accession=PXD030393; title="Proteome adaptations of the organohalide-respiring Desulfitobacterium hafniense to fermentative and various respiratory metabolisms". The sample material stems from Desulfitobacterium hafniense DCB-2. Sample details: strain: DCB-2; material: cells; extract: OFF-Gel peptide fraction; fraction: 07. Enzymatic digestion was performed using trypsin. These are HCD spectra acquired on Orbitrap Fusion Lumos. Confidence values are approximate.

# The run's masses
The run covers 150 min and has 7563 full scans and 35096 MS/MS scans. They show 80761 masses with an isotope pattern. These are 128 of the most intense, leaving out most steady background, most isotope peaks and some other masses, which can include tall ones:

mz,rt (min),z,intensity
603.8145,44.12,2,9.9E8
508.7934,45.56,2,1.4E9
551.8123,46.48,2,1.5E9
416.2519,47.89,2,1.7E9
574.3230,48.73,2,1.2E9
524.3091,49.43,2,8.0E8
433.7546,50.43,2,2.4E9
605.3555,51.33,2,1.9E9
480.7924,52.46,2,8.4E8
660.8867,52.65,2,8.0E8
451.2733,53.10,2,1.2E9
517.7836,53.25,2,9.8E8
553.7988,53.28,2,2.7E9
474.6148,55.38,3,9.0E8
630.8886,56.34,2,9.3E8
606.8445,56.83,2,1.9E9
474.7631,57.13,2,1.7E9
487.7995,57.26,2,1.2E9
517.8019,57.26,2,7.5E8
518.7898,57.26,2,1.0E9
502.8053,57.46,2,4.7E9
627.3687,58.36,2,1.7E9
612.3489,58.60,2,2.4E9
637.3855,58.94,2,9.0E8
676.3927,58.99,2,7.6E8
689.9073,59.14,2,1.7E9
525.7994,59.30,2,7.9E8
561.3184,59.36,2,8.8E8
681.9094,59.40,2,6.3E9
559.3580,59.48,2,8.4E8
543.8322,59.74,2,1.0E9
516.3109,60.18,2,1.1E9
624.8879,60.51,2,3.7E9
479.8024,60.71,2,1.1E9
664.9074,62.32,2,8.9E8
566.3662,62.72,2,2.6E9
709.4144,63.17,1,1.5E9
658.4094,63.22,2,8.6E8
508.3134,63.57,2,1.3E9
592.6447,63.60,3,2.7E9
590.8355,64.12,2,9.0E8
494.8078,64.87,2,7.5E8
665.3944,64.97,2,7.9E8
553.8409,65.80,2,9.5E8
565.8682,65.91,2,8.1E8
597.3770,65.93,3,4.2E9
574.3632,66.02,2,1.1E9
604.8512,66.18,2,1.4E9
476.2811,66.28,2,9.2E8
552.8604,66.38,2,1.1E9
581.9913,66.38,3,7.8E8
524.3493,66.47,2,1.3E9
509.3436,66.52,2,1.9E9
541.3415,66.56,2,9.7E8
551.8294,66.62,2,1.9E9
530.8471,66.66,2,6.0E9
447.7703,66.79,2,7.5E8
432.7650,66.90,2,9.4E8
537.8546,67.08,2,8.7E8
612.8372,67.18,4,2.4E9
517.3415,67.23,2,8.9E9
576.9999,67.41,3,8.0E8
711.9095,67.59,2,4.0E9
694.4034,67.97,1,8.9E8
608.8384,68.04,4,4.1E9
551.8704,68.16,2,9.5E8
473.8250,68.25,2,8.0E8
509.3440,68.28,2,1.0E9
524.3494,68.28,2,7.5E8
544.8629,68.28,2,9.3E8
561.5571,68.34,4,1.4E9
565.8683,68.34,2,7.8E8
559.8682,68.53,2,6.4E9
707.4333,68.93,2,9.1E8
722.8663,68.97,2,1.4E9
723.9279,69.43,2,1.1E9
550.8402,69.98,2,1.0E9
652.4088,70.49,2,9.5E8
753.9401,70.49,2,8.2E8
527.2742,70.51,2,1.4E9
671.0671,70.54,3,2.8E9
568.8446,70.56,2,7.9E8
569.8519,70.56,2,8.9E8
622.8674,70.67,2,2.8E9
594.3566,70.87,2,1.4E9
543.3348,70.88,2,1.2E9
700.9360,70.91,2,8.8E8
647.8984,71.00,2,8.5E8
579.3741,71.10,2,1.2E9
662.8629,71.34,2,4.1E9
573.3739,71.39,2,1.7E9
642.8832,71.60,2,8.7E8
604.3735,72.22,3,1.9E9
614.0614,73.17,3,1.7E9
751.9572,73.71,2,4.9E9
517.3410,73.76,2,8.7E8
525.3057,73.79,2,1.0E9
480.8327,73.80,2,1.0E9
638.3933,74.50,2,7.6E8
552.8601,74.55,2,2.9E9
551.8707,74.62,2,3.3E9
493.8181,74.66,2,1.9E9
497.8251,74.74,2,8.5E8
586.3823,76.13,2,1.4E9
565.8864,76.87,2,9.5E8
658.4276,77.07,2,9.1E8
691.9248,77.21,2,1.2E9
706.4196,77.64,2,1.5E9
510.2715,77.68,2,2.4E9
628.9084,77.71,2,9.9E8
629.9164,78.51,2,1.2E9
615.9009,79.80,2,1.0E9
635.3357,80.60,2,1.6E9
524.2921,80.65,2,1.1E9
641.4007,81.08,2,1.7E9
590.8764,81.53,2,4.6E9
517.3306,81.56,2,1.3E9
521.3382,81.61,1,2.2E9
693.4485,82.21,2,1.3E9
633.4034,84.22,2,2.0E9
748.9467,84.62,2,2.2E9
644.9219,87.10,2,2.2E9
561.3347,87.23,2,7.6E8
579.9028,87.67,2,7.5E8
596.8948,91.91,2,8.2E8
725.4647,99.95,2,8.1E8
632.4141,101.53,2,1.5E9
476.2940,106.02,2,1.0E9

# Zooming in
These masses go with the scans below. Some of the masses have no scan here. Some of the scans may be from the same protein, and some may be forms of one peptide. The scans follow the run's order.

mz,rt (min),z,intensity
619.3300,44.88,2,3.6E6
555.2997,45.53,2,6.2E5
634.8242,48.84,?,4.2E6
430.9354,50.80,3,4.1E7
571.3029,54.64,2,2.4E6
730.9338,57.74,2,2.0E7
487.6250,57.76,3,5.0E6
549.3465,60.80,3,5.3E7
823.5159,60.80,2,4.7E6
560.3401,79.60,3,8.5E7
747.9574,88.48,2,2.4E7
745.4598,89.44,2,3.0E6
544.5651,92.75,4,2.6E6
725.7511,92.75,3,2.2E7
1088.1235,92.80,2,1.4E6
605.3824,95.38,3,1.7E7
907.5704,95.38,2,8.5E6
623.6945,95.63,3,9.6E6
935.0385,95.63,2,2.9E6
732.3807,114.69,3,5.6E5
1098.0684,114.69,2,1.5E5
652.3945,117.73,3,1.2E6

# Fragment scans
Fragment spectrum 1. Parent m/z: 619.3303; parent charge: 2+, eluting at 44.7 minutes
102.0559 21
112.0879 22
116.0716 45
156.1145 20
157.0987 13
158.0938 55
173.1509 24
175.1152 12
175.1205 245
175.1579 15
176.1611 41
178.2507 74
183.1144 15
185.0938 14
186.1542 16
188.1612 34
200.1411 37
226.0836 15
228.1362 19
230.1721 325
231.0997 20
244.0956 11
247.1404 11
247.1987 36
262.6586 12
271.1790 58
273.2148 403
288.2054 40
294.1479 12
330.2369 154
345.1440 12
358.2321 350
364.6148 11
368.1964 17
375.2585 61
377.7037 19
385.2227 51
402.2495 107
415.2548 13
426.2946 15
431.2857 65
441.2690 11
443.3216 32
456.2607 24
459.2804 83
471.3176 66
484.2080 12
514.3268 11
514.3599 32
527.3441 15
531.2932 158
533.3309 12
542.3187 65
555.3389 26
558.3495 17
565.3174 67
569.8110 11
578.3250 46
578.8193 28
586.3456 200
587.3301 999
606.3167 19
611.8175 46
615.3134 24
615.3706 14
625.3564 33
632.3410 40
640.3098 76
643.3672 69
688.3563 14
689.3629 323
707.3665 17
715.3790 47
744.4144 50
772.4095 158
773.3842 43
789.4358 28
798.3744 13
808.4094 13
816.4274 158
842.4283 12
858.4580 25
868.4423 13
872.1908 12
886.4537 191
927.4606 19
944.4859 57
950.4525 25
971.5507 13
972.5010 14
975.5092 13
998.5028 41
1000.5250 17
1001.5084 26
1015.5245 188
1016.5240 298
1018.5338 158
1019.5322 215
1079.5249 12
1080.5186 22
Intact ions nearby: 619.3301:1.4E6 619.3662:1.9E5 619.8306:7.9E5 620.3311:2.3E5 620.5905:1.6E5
Best match: [TMT6plex]-QTM[Oxidation]TENIR
Probability: 99%
Source protein: Methyl-accepting chemotaxis sensory transducer (Dhaf_3774, B8FRN0)
Annotated peaks: parent-CH4SO++ = 587.33; b1 = 358.23; whole tag = 230.17; y1 = 175.12; b6-CH4SO = 886.45; y4 = 531.29; b5-CH4SO = 772.41; y7-CH4SO = 816.43; a1 = 330.24; y3 = 402.25; b2 = 459.28; b4-CH4SO = 643.37; a2 = 431.29; b3-CH4SO = 542.32; y2-NH3 = 271.18; y1-NH3 = 158.09; y3-NH3 = 385.22; y6-CH4SO = 715.38; a3 = 578.33; y5 = 632.34; y2 = 288.21; b6 = 950.45; y5-NH3 = 615.31; immonium R-NH3 = 112.09; immonium E = 102.06; b3 = 606.32; b4 = 707.37; internal-TEN = 345.14; b2-H2O = 441.27

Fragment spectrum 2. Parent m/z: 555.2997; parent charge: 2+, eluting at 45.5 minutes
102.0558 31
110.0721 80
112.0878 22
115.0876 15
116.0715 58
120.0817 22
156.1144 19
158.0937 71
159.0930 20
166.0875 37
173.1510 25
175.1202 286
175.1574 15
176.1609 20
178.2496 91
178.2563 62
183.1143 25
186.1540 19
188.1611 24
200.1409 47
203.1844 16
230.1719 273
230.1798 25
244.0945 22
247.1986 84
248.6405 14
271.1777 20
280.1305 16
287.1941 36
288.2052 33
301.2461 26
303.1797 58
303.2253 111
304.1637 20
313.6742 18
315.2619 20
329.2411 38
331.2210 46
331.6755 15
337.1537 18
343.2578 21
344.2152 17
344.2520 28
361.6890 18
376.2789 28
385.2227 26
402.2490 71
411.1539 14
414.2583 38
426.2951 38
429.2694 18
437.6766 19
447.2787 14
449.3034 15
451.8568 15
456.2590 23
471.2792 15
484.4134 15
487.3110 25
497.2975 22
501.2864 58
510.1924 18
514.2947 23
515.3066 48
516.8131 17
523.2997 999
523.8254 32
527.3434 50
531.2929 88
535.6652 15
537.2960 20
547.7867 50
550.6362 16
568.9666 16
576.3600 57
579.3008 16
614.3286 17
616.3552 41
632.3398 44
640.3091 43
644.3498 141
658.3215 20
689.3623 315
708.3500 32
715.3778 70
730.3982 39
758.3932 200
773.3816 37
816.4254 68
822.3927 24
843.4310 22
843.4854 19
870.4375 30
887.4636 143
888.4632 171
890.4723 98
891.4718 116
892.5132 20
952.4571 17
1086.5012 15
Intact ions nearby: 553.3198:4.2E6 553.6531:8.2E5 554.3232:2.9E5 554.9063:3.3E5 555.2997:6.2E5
Compared with scan 1, the neutral mass is about 128.06 Da lighter. Shared peaks include scan 1's y1, y2, y3, y4 and y5. Moved by the same mass: that scan's b2 to 331.22 (b1 here), b4 to 579.30 (b3 here), b6 to 822.39 (b5 here).
Best match: [TMT6plex]-TM[Oxidation]TENIR
Probability: 99%
Source protein: Methyl-accepting chemotaxis sensory transducer (Dhaf_3774, B8FRN0)
Annotated peaks: parent-CH4SO++ = 523.30; y1 = 175.12; whole tag = 230.17; b5-CH4SO = 758.39; b4-CH4SO = 644.35; a1 = 303.23; y4 = 531.29; y3 = 402.25; y1-NH3 = 158.09; y6-CH4SO = 715.38; b3-CH4SO = 515.31; b1 = 331.22; y5 = 632.34; b2-CH4SO = 414.26; y2 = 288.21; b4 = 708.35; immonium E = 102.06; y3-NH3 = 385.22; b5 = 822.39; immonium R-NH3 = 112.09; y2-NH3 = 271.18; y5-H2O = 614.33; b3 = 579.30

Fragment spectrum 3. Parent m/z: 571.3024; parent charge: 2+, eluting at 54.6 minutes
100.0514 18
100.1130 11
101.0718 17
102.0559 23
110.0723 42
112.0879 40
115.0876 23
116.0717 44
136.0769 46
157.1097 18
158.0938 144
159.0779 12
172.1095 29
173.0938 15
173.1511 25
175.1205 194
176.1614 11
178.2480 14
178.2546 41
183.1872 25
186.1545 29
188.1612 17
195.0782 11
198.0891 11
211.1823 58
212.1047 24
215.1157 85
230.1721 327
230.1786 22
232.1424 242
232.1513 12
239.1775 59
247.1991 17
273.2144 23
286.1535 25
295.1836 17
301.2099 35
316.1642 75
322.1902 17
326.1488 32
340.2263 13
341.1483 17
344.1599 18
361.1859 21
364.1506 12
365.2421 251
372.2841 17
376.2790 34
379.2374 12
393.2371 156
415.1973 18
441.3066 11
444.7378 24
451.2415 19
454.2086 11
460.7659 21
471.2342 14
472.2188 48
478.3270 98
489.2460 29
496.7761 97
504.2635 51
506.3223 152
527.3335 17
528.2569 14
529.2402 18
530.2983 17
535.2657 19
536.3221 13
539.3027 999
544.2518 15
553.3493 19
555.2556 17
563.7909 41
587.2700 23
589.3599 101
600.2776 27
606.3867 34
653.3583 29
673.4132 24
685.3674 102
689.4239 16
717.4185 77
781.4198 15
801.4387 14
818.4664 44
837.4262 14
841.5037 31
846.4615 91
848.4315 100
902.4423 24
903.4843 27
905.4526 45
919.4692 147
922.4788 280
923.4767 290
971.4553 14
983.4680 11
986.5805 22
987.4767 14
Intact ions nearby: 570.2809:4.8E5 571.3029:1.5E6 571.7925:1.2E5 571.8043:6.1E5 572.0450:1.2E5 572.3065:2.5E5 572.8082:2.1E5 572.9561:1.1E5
Best match: [TMT6plex]-YLM[Oxidation]QEGR
Probability: 99%
Source protein: ABC transporter related (Dhaf_3473, B8FQ30)
Annotated peaks: parent-CH4SO++ = 539.30; whole tag = 230.17; a1 = 365.24; y2 = 232.14; y1 = 175.12; b1 = 393.24; b2 = 506.32; y1-NH3 = 158.09; y6-CH4SO = 685.37; b3-CH4SO = 589.36; a2 = 478.33; b5-CH4SO = 846.46; y2-NH3 = 215.12; b4-CH4SO = 717.42; y4-NH3 = 472.22; immonium Y = 136.08; immonium R-NH3 = 112.09; b3 = 653.36; y4 = 489.25; b6-CH4SO = 903.48; immonium E = 102.06; y3 = 361.19; y3-NH3 = 344.16; y1-H2O = 157.11; immonium Q = 101.07; b4 = 781.42; y4-H2O = 471.23

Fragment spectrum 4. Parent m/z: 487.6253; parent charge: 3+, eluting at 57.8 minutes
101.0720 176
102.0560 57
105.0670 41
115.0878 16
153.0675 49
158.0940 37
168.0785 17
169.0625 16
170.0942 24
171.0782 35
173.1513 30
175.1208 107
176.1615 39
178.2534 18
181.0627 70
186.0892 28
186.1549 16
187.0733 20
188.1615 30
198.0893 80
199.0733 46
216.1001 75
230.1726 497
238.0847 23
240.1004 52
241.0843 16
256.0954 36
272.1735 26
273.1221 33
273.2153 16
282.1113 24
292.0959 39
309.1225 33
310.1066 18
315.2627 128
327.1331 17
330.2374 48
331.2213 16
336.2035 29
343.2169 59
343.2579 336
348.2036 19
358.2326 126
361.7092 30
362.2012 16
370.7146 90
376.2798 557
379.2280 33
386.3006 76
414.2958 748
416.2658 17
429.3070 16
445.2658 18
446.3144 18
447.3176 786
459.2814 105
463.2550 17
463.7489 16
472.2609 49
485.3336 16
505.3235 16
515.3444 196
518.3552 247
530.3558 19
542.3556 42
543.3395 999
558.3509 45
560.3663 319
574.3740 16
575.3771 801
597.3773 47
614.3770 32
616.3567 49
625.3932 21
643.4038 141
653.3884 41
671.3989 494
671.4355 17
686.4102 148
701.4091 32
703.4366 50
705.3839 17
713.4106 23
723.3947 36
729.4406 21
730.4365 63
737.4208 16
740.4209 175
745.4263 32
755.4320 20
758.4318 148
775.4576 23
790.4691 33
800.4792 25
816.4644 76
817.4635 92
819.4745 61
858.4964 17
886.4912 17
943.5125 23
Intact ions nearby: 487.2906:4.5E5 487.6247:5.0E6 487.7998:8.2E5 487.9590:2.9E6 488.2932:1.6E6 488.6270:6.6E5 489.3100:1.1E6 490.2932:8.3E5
Best match: [TMT6plex]-LAEQSQGAAK[TMT6plex]
Probability: 99%
Source protein: a variant or close relative of Methyl-accepting chemotaxis sensory transducer (Dhaf_3774, B8FRN0)
Annotated peaks: b3 = 543.34; y4 = 575.38; y2 = 447.32; b2 = 414.30; y1 = 376.28; whole tag = 230.17; b4 = 671.40; b1 = 343.26; y3 = 518.36; a3 = 515.34; immonium Q = 101.07; b5-H2O = 740.42; y5-NH3 = 686.41; b5 = 758.43; a4 = 643.40; a1 = 315.26; internal-QS-H2O = 198.09; a2 = 386.30; internal-QS = 216.10; a5 = 730.44; immonium E = 102.06; y5 = 703.44; y4-NH3 = 558.35; b4-H2O = 653.39; internal-QG-CO = 158.09; y6 = 790.47; internal-SQG = 273.12; internal-QG = 186.09; b7 = 943.51; a6 = 858.50; b6 = 886.49; y2-H2O = 429.31

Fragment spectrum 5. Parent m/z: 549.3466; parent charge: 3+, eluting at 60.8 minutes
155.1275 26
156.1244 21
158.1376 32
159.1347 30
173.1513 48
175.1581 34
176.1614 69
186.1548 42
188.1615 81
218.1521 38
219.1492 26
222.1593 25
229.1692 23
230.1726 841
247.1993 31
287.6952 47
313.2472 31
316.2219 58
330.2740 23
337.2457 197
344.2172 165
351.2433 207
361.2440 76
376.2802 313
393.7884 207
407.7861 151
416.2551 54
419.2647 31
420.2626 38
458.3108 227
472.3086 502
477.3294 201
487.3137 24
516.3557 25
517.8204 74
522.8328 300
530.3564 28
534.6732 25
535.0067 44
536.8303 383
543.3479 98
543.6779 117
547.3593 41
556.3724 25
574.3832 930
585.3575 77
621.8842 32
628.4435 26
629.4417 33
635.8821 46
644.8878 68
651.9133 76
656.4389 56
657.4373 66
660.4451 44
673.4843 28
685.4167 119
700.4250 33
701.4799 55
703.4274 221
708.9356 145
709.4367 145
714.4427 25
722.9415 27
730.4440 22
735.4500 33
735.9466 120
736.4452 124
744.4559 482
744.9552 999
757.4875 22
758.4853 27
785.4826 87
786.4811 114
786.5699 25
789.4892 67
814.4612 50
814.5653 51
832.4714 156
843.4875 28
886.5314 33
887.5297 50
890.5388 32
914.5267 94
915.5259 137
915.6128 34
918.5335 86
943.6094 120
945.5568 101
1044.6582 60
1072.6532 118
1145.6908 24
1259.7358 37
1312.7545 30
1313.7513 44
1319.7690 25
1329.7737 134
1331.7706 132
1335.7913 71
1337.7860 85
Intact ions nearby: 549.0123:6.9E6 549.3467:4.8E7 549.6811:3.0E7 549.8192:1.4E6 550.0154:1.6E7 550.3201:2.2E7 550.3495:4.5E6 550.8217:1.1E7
Best match: [TMT6plex]-NK[TMT6plex]LEEPTK[TMT6plex]
Probability: 99%
Source protein: Putative cell wall binding repeat 2-containing protein (Dhaf_4482, B8FWI5)
Annotated peaks: y3 = 574.38; whole tag = 230.17; b4++ = 472.31; b5++ = 536.83; y1 = 376.28; y4 = 703.43; b2++ = 351.24; y2 = 477.33; b1 = 344.22; y5 = 832.47; b3++ = 407.79; b4 = 943.61; y4-H2O = 685.42; b5 = 1072.65; parent-NH3+++ = 543.68; y6 = 945.56; parent-H2O+++ = 543.35; b6++ = 585.36; y7++ = 651.91; a5 = 1044.66; a1 = 316.22; b2 = 701.48; b3 = 814.57; y5-H2O = 814.46; y3++ = 287.70; b7++ = 635.88; a4 = 915.61; a2 = 673.48; y3-H2O = 556.37; a3 = 786.57

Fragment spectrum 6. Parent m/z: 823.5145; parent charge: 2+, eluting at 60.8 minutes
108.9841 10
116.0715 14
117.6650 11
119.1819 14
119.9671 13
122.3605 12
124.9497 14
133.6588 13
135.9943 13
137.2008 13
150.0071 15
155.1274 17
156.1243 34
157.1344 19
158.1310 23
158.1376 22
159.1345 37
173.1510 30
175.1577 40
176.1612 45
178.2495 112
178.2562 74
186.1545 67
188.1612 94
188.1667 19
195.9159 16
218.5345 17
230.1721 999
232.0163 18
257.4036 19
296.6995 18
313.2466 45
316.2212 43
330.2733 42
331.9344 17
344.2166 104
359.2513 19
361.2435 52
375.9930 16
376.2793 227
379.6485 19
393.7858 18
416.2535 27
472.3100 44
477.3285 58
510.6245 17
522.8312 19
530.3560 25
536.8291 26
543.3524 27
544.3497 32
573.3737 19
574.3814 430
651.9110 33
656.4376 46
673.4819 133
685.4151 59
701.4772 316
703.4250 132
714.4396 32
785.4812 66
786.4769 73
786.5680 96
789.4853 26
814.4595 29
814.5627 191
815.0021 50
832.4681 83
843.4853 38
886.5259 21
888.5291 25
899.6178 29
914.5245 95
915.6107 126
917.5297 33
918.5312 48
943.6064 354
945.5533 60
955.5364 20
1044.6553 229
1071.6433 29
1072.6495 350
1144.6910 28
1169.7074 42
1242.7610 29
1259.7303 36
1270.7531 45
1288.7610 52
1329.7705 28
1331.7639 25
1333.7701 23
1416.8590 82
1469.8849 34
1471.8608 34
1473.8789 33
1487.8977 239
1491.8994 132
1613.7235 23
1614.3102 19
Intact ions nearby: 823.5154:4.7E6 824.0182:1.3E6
The same neutral mass as scan 5, at another charge and at about the same time. Recurring here: that scan's b5++, y1, y2, y3, y4, y5, y6 and y7++.
Best match: [TMT6plex]-NK[TMT6plex]LEEPTK[TMT6plex]
Probability: 99%
Source protein: Putative cell wall binding repeat 2-containing protein (Dhaf_4482, B8FWI5)
Annotated peaks: whole tag = 230.17; y3 = 574.38; b4 = 943.61; b5 = 1072.65; b2 = 701.48; a5 = 1044.66; y1 = 376.28; b3 = 814.56; a2 = 673.48; y4 = 703.43; a4 = 915.61; b1 = 344.22; a3 = 786.57; y5 = 832.47; y6 = 945.55; y4-H2O = 685.42; y2 = 477.33; parent-NH3++ = 815.00; b7 = 1270.75; b4++ = 472.31; a1 = 316.22; b6 = 1169.71; y7++ = 651.91; y5-H2O = 814.46; a7 = 1242.76; b5++ = 536.83; y1-NH3 = 359.25

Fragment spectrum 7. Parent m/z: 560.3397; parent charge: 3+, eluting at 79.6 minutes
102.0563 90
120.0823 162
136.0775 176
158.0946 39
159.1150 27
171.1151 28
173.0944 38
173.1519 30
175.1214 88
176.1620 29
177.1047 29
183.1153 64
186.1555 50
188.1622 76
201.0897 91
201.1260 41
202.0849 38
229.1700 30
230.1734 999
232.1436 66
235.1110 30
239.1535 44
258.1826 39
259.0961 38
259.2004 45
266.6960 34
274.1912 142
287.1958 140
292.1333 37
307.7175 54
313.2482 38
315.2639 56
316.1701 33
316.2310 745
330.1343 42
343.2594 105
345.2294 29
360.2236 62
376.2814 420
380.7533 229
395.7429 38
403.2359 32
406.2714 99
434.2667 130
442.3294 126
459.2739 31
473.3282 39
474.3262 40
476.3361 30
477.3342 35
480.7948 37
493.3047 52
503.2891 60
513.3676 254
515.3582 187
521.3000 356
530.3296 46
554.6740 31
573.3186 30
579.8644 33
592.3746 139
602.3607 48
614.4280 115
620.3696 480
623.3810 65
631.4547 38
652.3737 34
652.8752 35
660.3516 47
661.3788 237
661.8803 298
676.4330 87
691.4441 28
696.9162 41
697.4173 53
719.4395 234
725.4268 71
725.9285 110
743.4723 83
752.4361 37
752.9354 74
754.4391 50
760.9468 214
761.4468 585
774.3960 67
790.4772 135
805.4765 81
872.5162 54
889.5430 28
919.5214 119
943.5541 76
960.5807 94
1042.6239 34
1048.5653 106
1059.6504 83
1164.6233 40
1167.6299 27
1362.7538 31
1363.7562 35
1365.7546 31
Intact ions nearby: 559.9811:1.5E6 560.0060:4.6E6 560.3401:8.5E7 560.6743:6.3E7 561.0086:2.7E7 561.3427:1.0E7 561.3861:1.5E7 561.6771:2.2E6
Best match: [TMT6plex]-GFSVVAEEVRK[TMT6plex]
Probability: 99%
Source protein: Methyl-accepting chemotaxis sensory transducer (Dhaf_3774, B8FRN0)
Annotated peaks: whole tag = 230.17; y3++ = 316.23; b4 = 620.37; y1 = 376.28; b3 = 521.30; b5 = 719.44; y4++ = 380.75; y2-NH3 = 515.36; immonium F = 120.08; b1 = 287.20; a4 = 592.37; b6 = 790.48; b2 = 434.27; b7 = 919.52; y3-NH3 = 614.43; b8 = 1048.57; a2 = 406.27; y6 = 960.58; internal-AE = 201.09; immonium E = 102.06; y7 = 1059.65; y4-NH3 = 743.47; y6-NH3 = 943.55; y9++ = 623.38; b3-H2O = 503.29; y5-NH3 = 872.52; y3-NH3++ = 307.72; y10++ isotope = 697.42; a3 = 493.30; b4-H2O = 602.36; y7++ = 530.33; a1 = 259.20; internal-AEE = 330.13; y10++ = 696.92; y2-NH3++ = 258.18; y3 = 631.45; internal-AE-CO = 173.09; internal-EE = 259.10; y6++ = 480.79; b10++ isotope = 652.88; b10++ = 652.37; y2++ = 266.70; y7-NH3 = 1042.62; y8++ = 579.86; internal-FS = 235.11; y5 = 889.54; internal-VA = 171.12; a5 = 691.44
Likely also present: [TMT6plex]-IVAYEVNSNNIGR/3 at m/z 559.98, with y1 = 175.12; y2 = 232.14; y3 = 345.23; b2 = 442.33; y4 = 459.27; b3 = 513.37; y5 = 573.32; y6 = 660.35; b4 = 676.43; y7 = 774.40; b5 = 805.48

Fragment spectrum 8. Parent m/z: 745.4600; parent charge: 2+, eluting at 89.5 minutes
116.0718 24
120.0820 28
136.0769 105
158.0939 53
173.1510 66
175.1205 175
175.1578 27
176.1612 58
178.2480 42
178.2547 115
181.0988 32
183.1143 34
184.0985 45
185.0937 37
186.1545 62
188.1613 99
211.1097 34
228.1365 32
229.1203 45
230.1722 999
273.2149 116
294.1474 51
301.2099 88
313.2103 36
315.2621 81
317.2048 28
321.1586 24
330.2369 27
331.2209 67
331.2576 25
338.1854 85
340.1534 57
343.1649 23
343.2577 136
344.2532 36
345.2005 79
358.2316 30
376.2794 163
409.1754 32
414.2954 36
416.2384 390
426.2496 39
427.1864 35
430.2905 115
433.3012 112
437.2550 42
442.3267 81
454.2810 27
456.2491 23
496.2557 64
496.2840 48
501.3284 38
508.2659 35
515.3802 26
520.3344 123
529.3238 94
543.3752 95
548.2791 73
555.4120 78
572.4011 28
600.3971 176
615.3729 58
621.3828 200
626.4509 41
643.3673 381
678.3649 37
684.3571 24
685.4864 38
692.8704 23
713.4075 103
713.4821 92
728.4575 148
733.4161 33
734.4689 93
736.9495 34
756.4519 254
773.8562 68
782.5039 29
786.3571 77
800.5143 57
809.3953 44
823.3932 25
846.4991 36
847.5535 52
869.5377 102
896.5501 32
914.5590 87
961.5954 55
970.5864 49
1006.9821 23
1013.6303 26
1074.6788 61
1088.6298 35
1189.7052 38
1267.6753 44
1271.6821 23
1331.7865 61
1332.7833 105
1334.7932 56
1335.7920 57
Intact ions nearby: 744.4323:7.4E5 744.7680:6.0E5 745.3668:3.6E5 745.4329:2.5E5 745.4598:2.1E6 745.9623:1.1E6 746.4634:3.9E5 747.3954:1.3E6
Best match: [TMT6plex]-ADLNLITSGK[TMT6plex]
Probability: 99%
Source protein: Uncharacterized protein (Dhaf_4816, B8FZ59)
Annotated peaks: whole tag = 230.17; b2 = 416.24; b4 = 643.37; b5 = 756.45; y4 = 621.38; y1 = 376.28; a5 = 728.46; y3 = 520.33; a1 = 273.21; y2 = 433.30; b6 = 869.54; b3 = 529.32; y5 = 734.47; b1 = 301.21; y8 = 1074.68; a4 = 615.37; y7 = 961.60; y6 = 847.55; b7 = 970.59; y9 = 1189.71; a3 = 501.33; parent-NH3++ = 736.95; internal-DLNL = 456.25; internal-DLN = 343.16

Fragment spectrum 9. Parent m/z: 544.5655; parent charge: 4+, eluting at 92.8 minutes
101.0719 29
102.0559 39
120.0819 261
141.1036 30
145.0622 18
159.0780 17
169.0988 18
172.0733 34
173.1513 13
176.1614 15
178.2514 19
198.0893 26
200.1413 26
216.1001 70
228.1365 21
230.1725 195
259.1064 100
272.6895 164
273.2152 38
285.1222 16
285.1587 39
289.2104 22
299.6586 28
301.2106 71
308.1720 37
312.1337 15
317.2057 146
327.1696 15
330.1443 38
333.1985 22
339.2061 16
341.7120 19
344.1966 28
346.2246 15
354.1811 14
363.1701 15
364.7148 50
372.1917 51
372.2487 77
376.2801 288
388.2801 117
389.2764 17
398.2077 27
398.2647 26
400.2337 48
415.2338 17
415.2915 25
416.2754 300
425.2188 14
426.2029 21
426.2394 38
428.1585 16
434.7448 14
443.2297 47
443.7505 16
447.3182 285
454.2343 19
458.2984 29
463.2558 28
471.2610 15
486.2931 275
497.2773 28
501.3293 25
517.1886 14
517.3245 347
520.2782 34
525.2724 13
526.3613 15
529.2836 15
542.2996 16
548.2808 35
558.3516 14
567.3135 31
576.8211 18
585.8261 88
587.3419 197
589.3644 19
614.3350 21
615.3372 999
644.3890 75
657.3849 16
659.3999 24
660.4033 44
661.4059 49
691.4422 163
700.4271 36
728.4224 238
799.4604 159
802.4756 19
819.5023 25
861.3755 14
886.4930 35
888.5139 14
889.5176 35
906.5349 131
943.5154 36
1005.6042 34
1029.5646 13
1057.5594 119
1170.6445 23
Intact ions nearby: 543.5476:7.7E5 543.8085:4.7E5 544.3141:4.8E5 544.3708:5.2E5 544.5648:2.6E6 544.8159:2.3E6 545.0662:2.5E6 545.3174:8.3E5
Best match: [TMT6plex]-AANEIASGNLVSQFPAK[TMT6plex]
Probability: 99%
Source protein: Methyl-accepting chemotaxis sensory transducer (Dhaf_3774, B8FRN0)
Annotated peaks: b4 = 615.34; y1 = 376.28; y2 = 447.32; b3 = 486.29; immonium F = 120.08; b5 = 728.42; a4 = 587.34; whole tag = 230.17; y3++ = 272.69; y4 = 691.44; b6 = 799.46; y6 = 906.53; b9 = 1057.56; internal-SGN = 259.11; b2 = 372.25; b1 = 301.21; internal-SQ = 216.10; internal-SGNL = 372.19; internal-GNL = 285.16; immonium E = 102.06; internal-ASGN = 330.14; a1 = 273.22; a5 = 700.43; b8 = 943.52; b7 = 886.49; y7 = 1005.60; internal-GN = 172.07; internal-PA-CO = 141.10; immonium Q = 101.07; a3 = 458.30; internal-SQ-H2O = 198.09; internal-NL-CO = 200.14; y5 = 819.50; b10 = 1170.64; internal-NL = 228.14; y5-NH3 = 802.48; internal-SG = 145.06; internal-PA = 169.10; internal-AS = 159.08; y4++ = 346.22; y3-H2O = 526.36; internal-SQF = 363.17; a9 = 1029.56

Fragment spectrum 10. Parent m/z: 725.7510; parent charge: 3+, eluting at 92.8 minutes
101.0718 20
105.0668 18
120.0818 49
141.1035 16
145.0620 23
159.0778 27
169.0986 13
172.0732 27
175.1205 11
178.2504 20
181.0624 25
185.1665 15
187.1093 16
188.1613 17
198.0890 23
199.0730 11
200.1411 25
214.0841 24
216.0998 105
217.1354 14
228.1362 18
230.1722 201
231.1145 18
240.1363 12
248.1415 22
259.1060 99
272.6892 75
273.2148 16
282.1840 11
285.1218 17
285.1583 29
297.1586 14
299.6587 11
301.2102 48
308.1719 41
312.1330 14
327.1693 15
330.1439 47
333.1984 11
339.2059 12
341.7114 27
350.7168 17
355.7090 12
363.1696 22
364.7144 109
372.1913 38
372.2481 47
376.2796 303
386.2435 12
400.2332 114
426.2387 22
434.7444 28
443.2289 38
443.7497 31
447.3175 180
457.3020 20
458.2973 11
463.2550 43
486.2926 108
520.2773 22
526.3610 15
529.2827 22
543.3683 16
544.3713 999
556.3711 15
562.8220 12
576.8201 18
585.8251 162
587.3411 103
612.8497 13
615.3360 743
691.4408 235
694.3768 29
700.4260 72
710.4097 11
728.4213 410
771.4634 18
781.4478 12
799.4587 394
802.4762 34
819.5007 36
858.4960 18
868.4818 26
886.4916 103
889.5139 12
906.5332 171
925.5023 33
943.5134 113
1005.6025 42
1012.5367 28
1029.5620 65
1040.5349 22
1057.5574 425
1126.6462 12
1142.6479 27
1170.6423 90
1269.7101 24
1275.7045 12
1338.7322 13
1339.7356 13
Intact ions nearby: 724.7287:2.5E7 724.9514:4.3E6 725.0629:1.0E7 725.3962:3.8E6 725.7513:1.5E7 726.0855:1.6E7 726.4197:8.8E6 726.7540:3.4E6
Same neutral mass as scan 9, in a different charge state and at about the same time. The peaks in common include scan 9's b10, y1, y2, y3++, y4, y5, y6 and y7.
Best match: [TMT6plex]-AANEIASGNLVSQFPAK[TMT6plex]
Probability: 99%
Source protein: Methyl-accepting chemotaxis sensory transducer (Dhaf_3774, B8FRN0)
Annotated peaks: y3 = 544.37; b4 = 615.34; b9 = 1057.56; b5 = 728.42; b6 = 799.46; y1 = 376.28; y4 = 691.44; whole tag = 230.17; y2 = 447.32; y6 = 906.53; b8 = 943.51; b3 = 486.29; internal-SQ = 216.10; a4 = 587.34; b7 = 886.49; internal-SGN = 259.11; b10 = 1170.64; y3++ = 272.69; a5 = 700.43; a9 = 1029.56; immonium F = 120.08; b1 = 301.21; b2 = 372.25; internal-ASGN = 330.14; y7 = 1005.60; internal-SGNL = 372.19; y5 = 819.50; y5-NH3 = 802.48; b8-H2O = 925.50; internal-GNL = 285.16; internal-GN = 172.07; internal-AS = 159.08; a10 = 1142.65; b7-H2O = 868.48; internal-NL-CO = 200.14; b11 = 1269.71; internal-SG = 145.06; internal-SQ-H2O = 198.09; internal-SQF = 363.17; b9-NH3 = 1040.53; immonium Q = 101.07; a6 = 771.46; internal-NL = 228.14; a7 = 858.50; internal-PA-CO = 141.10; a1 = 273.21; internal-VS = 187.11; y3-H2O = 526.36; b12-H2O isotope = 1339.74; b12-H2O = 1338.73; internal-PA = 169.10; y6-NH3 = 889.51; b6-H2O = 781.45; b5-H2O = 710.41; a3 = 458.30

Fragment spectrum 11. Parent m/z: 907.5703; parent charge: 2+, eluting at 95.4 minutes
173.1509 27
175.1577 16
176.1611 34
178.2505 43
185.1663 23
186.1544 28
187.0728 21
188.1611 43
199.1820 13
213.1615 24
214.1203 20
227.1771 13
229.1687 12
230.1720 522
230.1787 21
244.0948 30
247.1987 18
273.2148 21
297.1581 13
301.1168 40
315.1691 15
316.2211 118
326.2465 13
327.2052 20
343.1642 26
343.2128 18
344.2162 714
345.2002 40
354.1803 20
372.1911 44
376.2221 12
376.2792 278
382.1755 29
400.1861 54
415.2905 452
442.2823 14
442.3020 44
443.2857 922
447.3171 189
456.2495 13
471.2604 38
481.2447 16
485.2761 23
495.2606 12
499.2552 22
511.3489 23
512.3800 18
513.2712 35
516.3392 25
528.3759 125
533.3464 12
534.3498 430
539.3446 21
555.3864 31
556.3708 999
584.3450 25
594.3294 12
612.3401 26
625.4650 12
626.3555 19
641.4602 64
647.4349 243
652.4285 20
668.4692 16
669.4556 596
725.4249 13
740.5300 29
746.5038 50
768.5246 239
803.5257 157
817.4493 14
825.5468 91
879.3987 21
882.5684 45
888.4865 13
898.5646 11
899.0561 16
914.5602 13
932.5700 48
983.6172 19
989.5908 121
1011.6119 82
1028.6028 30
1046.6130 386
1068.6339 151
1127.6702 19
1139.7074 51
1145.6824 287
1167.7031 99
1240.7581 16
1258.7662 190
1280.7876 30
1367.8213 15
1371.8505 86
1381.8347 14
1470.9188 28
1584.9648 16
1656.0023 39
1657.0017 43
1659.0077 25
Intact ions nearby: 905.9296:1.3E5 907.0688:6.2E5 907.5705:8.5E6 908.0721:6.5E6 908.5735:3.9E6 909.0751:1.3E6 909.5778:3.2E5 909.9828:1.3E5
Best match: [TMT6plex]-NVIIVGGEGVISAK[TMT6plex]
Probability: 99%
Source protein: Putative cell wall binding repeat 2-containing protein (Dhaf_4482, B8FWI5)
Annotated peaks: b3 = 556.37; b2 = 443.29; b1 = 344.22; b4 = 669.46; whole tag = 230.17; a2 = 415.29; y3 = 534.35; y9 = 1046.61; y10 = 1145.68; y1 = 376.28; y4 = 647.43; b5 = 768.52; y11 = 1258.77; y2 = 447.32; y6 = 803.53; b9 = 1068.63; a3 = 528.38; y8 = 989.59; a1 = 316.22; b10 = 1167.70; b6 = 825.55; y12 = 1371.85; b8 = 1011.61; a4 = 641.46; a10 = 1139.71; y5 = 746.50; y7 = 932.57; b7 = 882.57; internal-GGEG = 301.12; b11 = 1280.79; y9-H2O = 1028.60; internal-GGE = 244.09; a5 = 740.53; y13 = 1470.92; internal-VGGE = 343.16; y3-H2O = 516.34; internal-VI = 213.16; internal-VI-CO = 185.17; internal-GE = 187.07; b3-NH3 = 539.34; internal-IVGG = 327.21; internal-VGG = 214.12; b4-NH3 = 652.43; a8 = 983.62; y10-H2O = 1127.67; parent-NH3++ = 899.06; y11-H2O = 1240.76; b12 = 1367.82; y7-H2O = 914.56; internal-VII = 326.25; internal-II-CO = 199.18; internal-II = 227.18; parent-H2O++ = 898.56

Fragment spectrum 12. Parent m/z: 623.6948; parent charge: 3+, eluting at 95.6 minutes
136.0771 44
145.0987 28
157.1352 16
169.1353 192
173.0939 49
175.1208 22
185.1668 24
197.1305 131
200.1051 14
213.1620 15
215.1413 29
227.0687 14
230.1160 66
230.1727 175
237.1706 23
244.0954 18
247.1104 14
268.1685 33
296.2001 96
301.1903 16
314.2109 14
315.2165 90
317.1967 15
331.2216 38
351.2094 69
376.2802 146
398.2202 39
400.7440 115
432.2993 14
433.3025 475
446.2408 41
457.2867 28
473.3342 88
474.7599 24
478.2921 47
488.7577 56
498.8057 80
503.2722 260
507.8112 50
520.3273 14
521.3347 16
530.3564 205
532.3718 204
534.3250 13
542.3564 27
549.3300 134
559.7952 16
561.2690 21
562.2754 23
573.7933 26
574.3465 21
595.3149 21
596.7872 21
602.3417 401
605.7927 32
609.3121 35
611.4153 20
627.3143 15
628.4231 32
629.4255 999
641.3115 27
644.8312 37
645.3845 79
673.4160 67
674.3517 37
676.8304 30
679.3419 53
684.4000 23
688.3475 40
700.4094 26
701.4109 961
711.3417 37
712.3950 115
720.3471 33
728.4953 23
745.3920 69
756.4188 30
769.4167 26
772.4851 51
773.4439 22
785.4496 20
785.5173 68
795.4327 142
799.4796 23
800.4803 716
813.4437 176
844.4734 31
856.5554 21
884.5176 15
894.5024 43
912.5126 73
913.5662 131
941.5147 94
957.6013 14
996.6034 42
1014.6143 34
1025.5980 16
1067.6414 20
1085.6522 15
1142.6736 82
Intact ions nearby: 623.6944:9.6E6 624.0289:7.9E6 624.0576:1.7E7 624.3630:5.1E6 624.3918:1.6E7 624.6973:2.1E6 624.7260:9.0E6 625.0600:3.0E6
Best match: [TMT6plex]-TFAYTVLAQDGPK[TMT6plex]
Probability: 99%
Source protein: Methyl-accepting chemotaxis sensory transducer (Dhaf_3774, B8FRN0)
Annotated peaks: y3 = 530.36; b5 = 813.44; whole tag = 230.17; y1 = 376.28; b5-H2O = 795.43; b3 = 549.33; b4 = 712.40; y2 = 473.33; y4 = 645.38; b6 = 912.51; b2 = 478.29; immonium Y = 136.08; b6-H2O = 894.50; b1 = 331.22; y5-NH3 = 756.42; y2++ = 237.17; a4 = 684.40; y5 = 773.44; a5 = 785.45; b7 = 1025.60; a3 = 521.33; a6 = 884.52

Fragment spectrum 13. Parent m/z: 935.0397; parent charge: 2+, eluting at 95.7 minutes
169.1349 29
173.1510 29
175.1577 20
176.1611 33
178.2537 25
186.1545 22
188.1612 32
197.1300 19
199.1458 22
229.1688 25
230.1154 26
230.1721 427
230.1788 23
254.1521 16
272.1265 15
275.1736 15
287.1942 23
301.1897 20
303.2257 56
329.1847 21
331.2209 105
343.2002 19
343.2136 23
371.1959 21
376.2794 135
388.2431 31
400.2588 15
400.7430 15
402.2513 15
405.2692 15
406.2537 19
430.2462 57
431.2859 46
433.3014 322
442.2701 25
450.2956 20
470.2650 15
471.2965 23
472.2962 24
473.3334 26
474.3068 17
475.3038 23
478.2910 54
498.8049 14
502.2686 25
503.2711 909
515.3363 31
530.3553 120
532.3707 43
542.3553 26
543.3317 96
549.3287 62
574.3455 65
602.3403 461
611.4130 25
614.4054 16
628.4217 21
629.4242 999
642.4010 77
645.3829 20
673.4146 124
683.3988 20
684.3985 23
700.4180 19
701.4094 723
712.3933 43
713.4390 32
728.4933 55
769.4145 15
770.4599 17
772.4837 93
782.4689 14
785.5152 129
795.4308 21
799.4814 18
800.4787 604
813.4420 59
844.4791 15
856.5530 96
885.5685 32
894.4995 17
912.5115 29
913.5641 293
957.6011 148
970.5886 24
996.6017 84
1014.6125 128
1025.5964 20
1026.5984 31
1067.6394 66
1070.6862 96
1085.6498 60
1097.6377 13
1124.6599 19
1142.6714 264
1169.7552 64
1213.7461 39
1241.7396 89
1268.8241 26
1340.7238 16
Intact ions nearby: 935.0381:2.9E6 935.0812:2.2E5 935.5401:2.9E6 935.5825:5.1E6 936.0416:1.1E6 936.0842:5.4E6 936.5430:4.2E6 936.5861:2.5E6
Same neutral mass as scan 12, in a different charge state and at about the same time. Shared peaks include scan 12's b4, b5, b6, b7, y1, y2, y3 and y4.
Best match: [TMT6plex]-TFAYTVLAQDGPK[TMT6plex]
Probability: 90%
Source protein: Methyl-accepting chemotaxis sensory transducer (Dhaf_3774, B8FRN0)
Annotated peaks: whole tag = 230.17; y1 = 376.28; y3 = 530.36; b1 = 331.22; b3 = 549.33; b5 = 813.44; a1 = 303.23; b2 = 478.29; b4 = 712.39; b6 = 912.51; y2 = 473.33; a4 = 684.40; b5-H2O = 795.43; b7 = 1025.60; a2 = 450.30; y4 = 645.38; b6-H2O = 894.50; y6 = 844.48

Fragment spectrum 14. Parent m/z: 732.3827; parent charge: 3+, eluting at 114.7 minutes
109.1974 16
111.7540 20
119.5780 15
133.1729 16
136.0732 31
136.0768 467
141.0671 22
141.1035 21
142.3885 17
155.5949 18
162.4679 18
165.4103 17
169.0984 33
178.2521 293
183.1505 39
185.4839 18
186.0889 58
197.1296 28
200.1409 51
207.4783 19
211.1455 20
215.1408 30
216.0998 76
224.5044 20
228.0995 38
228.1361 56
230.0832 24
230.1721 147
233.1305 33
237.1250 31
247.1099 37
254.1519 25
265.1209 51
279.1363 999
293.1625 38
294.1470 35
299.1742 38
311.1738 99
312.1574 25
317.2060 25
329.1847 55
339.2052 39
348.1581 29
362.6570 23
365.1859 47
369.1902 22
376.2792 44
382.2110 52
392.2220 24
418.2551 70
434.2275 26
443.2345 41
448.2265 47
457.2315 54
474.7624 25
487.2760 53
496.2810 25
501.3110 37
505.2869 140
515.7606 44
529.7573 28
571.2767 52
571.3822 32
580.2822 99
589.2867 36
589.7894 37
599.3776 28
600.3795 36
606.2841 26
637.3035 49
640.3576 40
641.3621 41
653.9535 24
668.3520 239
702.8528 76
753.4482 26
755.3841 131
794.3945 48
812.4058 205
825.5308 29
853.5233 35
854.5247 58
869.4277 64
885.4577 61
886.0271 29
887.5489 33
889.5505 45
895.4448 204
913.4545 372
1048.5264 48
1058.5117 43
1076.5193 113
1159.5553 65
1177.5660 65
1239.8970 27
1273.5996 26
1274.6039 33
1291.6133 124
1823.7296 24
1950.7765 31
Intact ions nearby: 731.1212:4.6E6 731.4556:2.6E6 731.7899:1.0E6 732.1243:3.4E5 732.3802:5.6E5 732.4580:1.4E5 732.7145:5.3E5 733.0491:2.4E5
Best match: [TMT6plex]-STSYSGTYTNIANLTLPY
Probability: 99%
Source protein: Putative cell wall binding repeat 2-containing protein (Dhaf_4482, B8FWI5)
Annotated peaks: y2 = 279.14; immonium Y = 136.08; b7 = 913.45; b4 = 668.35; b6 = 812.41; b7-H2O = 895.44; whole tag = 230.17; b3 = 505.29; b5 = 755.38; b10 = 1291.61; b8 = 1076.52; internal-TNI-H2O = 311.17; internal-TN = 216.10; b2 = 418.26; b9 = 1177.57; b9-H2O = 1159.56; a7 = 885.46; internal-AN = 186.09; internal-NI = 228.14; internal-TNI = 329.18; b3-H2O = 487.28; internal-TY = 265.12; internal-NI-CO = 200.14; b6-H2O = 794.39; a8 = 1048.53; b8-H2O = 1058.51; a4 = 640.36; internal-LP-CO = 183.15; internal-NIA = 299.17; internal-TY-H2O = 247.11; b10-H2O isotope = 1274.60; internal-TY-CO = 237.13; internal-LT = 215.14; internal-LT-H2O = 197.13; b10-H2O = 1273.60; b1 = 317.21; y3 = 392.22; internal-LP = 211.15

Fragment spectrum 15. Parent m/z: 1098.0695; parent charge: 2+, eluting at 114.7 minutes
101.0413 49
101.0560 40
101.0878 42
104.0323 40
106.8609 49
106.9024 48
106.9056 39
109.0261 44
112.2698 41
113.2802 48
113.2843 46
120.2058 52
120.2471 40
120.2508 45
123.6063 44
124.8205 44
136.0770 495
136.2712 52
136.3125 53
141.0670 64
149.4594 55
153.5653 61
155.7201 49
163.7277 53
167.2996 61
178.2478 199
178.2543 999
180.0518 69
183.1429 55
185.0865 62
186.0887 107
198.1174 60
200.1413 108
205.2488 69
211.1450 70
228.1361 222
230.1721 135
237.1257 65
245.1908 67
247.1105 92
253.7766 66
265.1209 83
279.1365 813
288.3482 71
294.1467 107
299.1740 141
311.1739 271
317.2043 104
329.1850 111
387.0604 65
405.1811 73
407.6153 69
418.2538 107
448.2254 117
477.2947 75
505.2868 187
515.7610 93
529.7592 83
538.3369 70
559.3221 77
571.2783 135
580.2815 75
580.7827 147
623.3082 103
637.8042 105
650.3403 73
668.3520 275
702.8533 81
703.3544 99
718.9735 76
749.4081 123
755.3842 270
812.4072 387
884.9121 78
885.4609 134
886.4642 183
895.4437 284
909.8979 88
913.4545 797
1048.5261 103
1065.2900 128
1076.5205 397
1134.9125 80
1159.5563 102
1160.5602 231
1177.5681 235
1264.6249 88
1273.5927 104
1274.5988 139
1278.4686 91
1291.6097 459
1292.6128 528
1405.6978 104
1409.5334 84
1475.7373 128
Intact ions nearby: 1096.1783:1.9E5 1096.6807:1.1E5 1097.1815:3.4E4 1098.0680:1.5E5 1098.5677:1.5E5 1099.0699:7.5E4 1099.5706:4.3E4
The same neutral mass as scan 14, at another charge and at about the same time. Recurring here: that scan's b4, b5, b6, b7, b8, b9, b10 and y2.
Best match: [TMT6plex]-STSYSGTYTNIANLTLPY
Probability: 99%
Source protein: Putative cell wall binding repeat 2-containing protein (Dhaf_4482, B8FWI5)
Annotated peaks: y2 = 279.14; b7 = 913.45; b10 isotope = 1292.61; immonium Y = 136.08; b10 = 1291.61; b8 = 1076.52; b6 = 812.41; b7-H2O = 895.44; b4 = 668.35; internal-TNI-H2O = 311.17; b5 = 755.38; b9 = 1177.57; internal-NI = 228.14; b3 = 505.29; internal-NIA = 299.17; b10-H2O isotope = 1274.60; whole tag = 230.17; a7 = 885.46; b12 = 1475.74; internal-TNI = 329.19; internal-NI-CO = 200.14; b2 = 418.25; internal-AN = 186.09; b1 = 317.20; b10-H2O = 1273.59; a8 = 1048.53; b9-H2O = 1159.56; internal-TY-H2O = 247.11; internal-TY = 265.12; a3 = 477.29; b4-H2O = 650.34; internal-LP = 211.15; internal-TY-CO = 237.13

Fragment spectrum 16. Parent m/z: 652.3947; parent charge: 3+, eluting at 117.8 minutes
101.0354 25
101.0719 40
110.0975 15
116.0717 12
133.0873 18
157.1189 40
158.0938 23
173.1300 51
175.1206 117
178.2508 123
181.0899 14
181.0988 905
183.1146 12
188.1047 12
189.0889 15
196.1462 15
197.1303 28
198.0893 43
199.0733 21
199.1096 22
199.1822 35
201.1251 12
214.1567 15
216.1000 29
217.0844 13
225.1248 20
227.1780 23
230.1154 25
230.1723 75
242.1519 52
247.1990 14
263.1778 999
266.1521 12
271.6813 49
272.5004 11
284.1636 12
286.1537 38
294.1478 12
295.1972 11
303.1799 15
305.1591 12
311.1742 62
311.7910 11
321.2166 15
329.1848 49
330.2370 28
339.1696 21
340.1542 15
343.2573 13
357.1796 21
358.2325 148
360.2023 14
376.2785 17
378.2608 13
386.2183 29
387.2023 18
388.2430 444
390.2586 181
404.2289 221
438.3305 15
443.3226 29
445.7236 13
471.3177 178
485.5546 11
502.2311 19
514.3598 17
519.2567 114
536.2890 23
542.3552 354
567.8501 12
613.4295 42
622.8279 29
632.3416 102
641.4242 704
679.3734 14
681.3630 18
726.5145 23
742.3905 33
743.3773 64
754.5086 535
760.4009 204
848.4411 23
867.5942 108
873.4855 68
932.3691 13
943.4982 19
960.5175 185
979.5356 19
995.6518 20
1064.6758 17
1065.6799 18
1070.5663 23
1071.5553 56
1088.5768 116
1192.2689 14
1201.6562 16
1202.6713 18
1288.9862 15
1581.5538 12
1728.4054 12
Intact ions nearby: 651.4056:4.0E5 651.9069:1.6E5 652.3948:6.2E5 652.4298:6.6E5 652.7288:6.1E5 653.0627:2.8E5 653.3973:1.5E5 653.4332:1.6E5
Best match: [TMT6plex]-QIAVLIQSIQLDTQR
Probability: 99%
Source protein: Methyl-accepting chemotaxis sensory transducer (Dhaf_3774, B8FRN0)
Annotated peaks: b4 = 641.42; b5 = 754.51; b3 = 542.36; y3 = 404.23; y6 = 760.40; y8 = 960.52; b2 = 471.32; b1 = 358.23; y1 = 175.12; y9 = 1088.58; y4 = 519.26; b6 = 867.59; y5 = 632.34; whole tag = 230.17; y7 = 873.49; y6-NH3 = 743.38; internal-IQS-H2O = 311.17; y9-NH3 = 1071.56; internal-IQ = 242.15; internal-SI-CO = 173.13; internal-IQS = 329.18; internal-QS-H2O = 198.09; a4 = 613.43; immonium Q = 101.07; y2-NH3 = 286.15; internal-LI-CO = 199.18; y6-H2O = 742.39; y3-H2O = 386.22; internal-QS = 216.10; a2 = 443.32; a1 = 330.24; internal-TQ = 230.12; y1-NH3 = 158.09; a5 = 726.51; internal-LI = 227.18; y9-H2O = 1070.57; internal-DT-H2O = 199.07; internal-QLD = 357.18; b7 = 995.65; y8-NH3 = 943.50; y4-NH3 = 502.23; y3-NH3 = 387.20; b8-H2O isotope = 1065.68; b8-H2O = 1064.68; a3 = 514.36; y10 = 1201.66; y2 = 303.18; internal-IQ-CO = 214.16; internal-DT-CO = 189.09; internal-DT = 217.08; internal-SI-H2O = 183.11; internal-QS-CO = 188.10; internal-SI = 201.13

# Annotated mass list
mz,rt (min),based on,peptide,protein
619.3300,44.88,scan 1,[TMT6plex]-QTM[Oxidation]TENIR,Methyl-accepting chemotaxis sensory transducer (B8FRN0)
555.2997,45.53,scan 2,[TMT6plex]-TM[Oxidation]TENIR,Methyl-accepting chemotaxis sensory transducer (B8FRN0)
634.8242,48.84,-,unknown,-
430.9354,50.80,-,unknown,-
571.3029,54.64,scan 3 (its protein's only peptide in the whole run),[TMT6plex]-YLM[Oxidation]QEGR,ABC transporter related (B8FQ30) (rests on one peptide)
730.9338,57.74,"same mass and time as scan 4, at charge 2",[TMT6plex]-LAEQSQGAAK[TMT6plex],a variant or close relative of Methyl-accepting chemotaxis sensory transducer (B8FRN0)
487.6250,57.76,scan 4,[TMT6plex]-LAEQSQGAAK[TMT6plex],a variant or close relative of Methyl-accepting chemotaxis sensory transducer (B8FRN0)
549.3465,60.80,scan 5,[TMT6plex]-NK[TMT6plex]LEEPTK[TMT6plex],Putative cell wall binding repeat 2-containing protein (B8FWI5)
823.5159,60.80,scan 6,[TMT6plex]-NK[TMT6plex]LEEPTK[TMT6plex],Putative cell wall binding repeat 2-containing protein (B8FWI5)
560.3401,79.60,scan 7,[TMT6plex]-GFSVVAEEVRK[TMT6plex],Methyl-accepting chemotaxis sensory transducer (B8FRN0)
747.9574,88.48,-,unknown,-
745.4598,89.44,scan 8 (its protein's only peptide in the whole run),[TMT6plex]-ADLNLITSGK[TMT6plex],Uncharacterized protein (B8FZ59) (rests on one peptide)
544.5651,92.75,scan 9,[TMT6plex]-AANEIASGNLVSQFPAK[TMT6plex],Methyl-accepting chemotaxis sensory transducer (B8FRN0)
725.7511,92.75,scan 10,[TMT6plex]-AANEIASGNLVSQFPAK[TMT6plex],Methyl-accepting chemotaxis sensory transducer (B8FRN0)
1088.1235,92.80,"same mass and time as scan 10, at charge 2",[TMT6plex]-AANEIASGNLVSQFPAK[TMT6plex],Methyl-accepting chemotaxis sensory transducer (B8FRN0)
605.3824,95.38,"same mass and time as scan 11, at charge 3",[TMT6plex]-NVIIVGGEGVISAK[TMT6plex],Putative cell wall binding repeat 2-containing protein (B8FWI5)
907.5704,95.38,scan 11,[TMT6plex]-NVIIVGGEGVISAK[TMT6plex],Putative cell wall binding repeat 2-containing protein (B8FWI5)
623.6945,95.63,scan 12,[TMT6plex]-TFAYTVLAQDGPK[TMT6plex],Methyl-accepting chemotaxis sensory transducer (B8FRN0)
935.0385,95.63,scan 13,[TMT6plex]-TFAYTVLAQDGPK[TMT6plex],Methyl-accepting chemotaxis sensory transducer (B8FRN0)
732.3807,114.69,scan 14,[TMT6plex]-STSYSGTYTNIANLTLPY,Putative cell wall binding repeat 2-containing protein (B8FWI5)
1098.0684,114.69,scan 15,[TMT6plex]-STSYSGTYTNIANLTLPY,Putative cell wall binding repeat 2-containing protein (B8FWI5)
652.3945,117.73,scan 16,[TMT6plex]-QIAVLIQSIQLDTQR,Methyl-accepting chemotaxis sensory transducer (B8FRN0)

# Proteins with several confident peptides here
- Scans 1, 2, 4, 7, 9, 10, 12, 13 and 16: 7 peptides of Methyl-accepting chemotaxis sensory transducer (Dhaf_3774, B8FRN0) or of its close relatives.
- Scans 5, 6, 11, 14 and 15: 3 peptides of Putative cell wall binding repeat 2-containing protein (Dhaf_4482, B8FWI5). These scans cover residues 187-194, 204-217 and 648-665 of its 795 residues.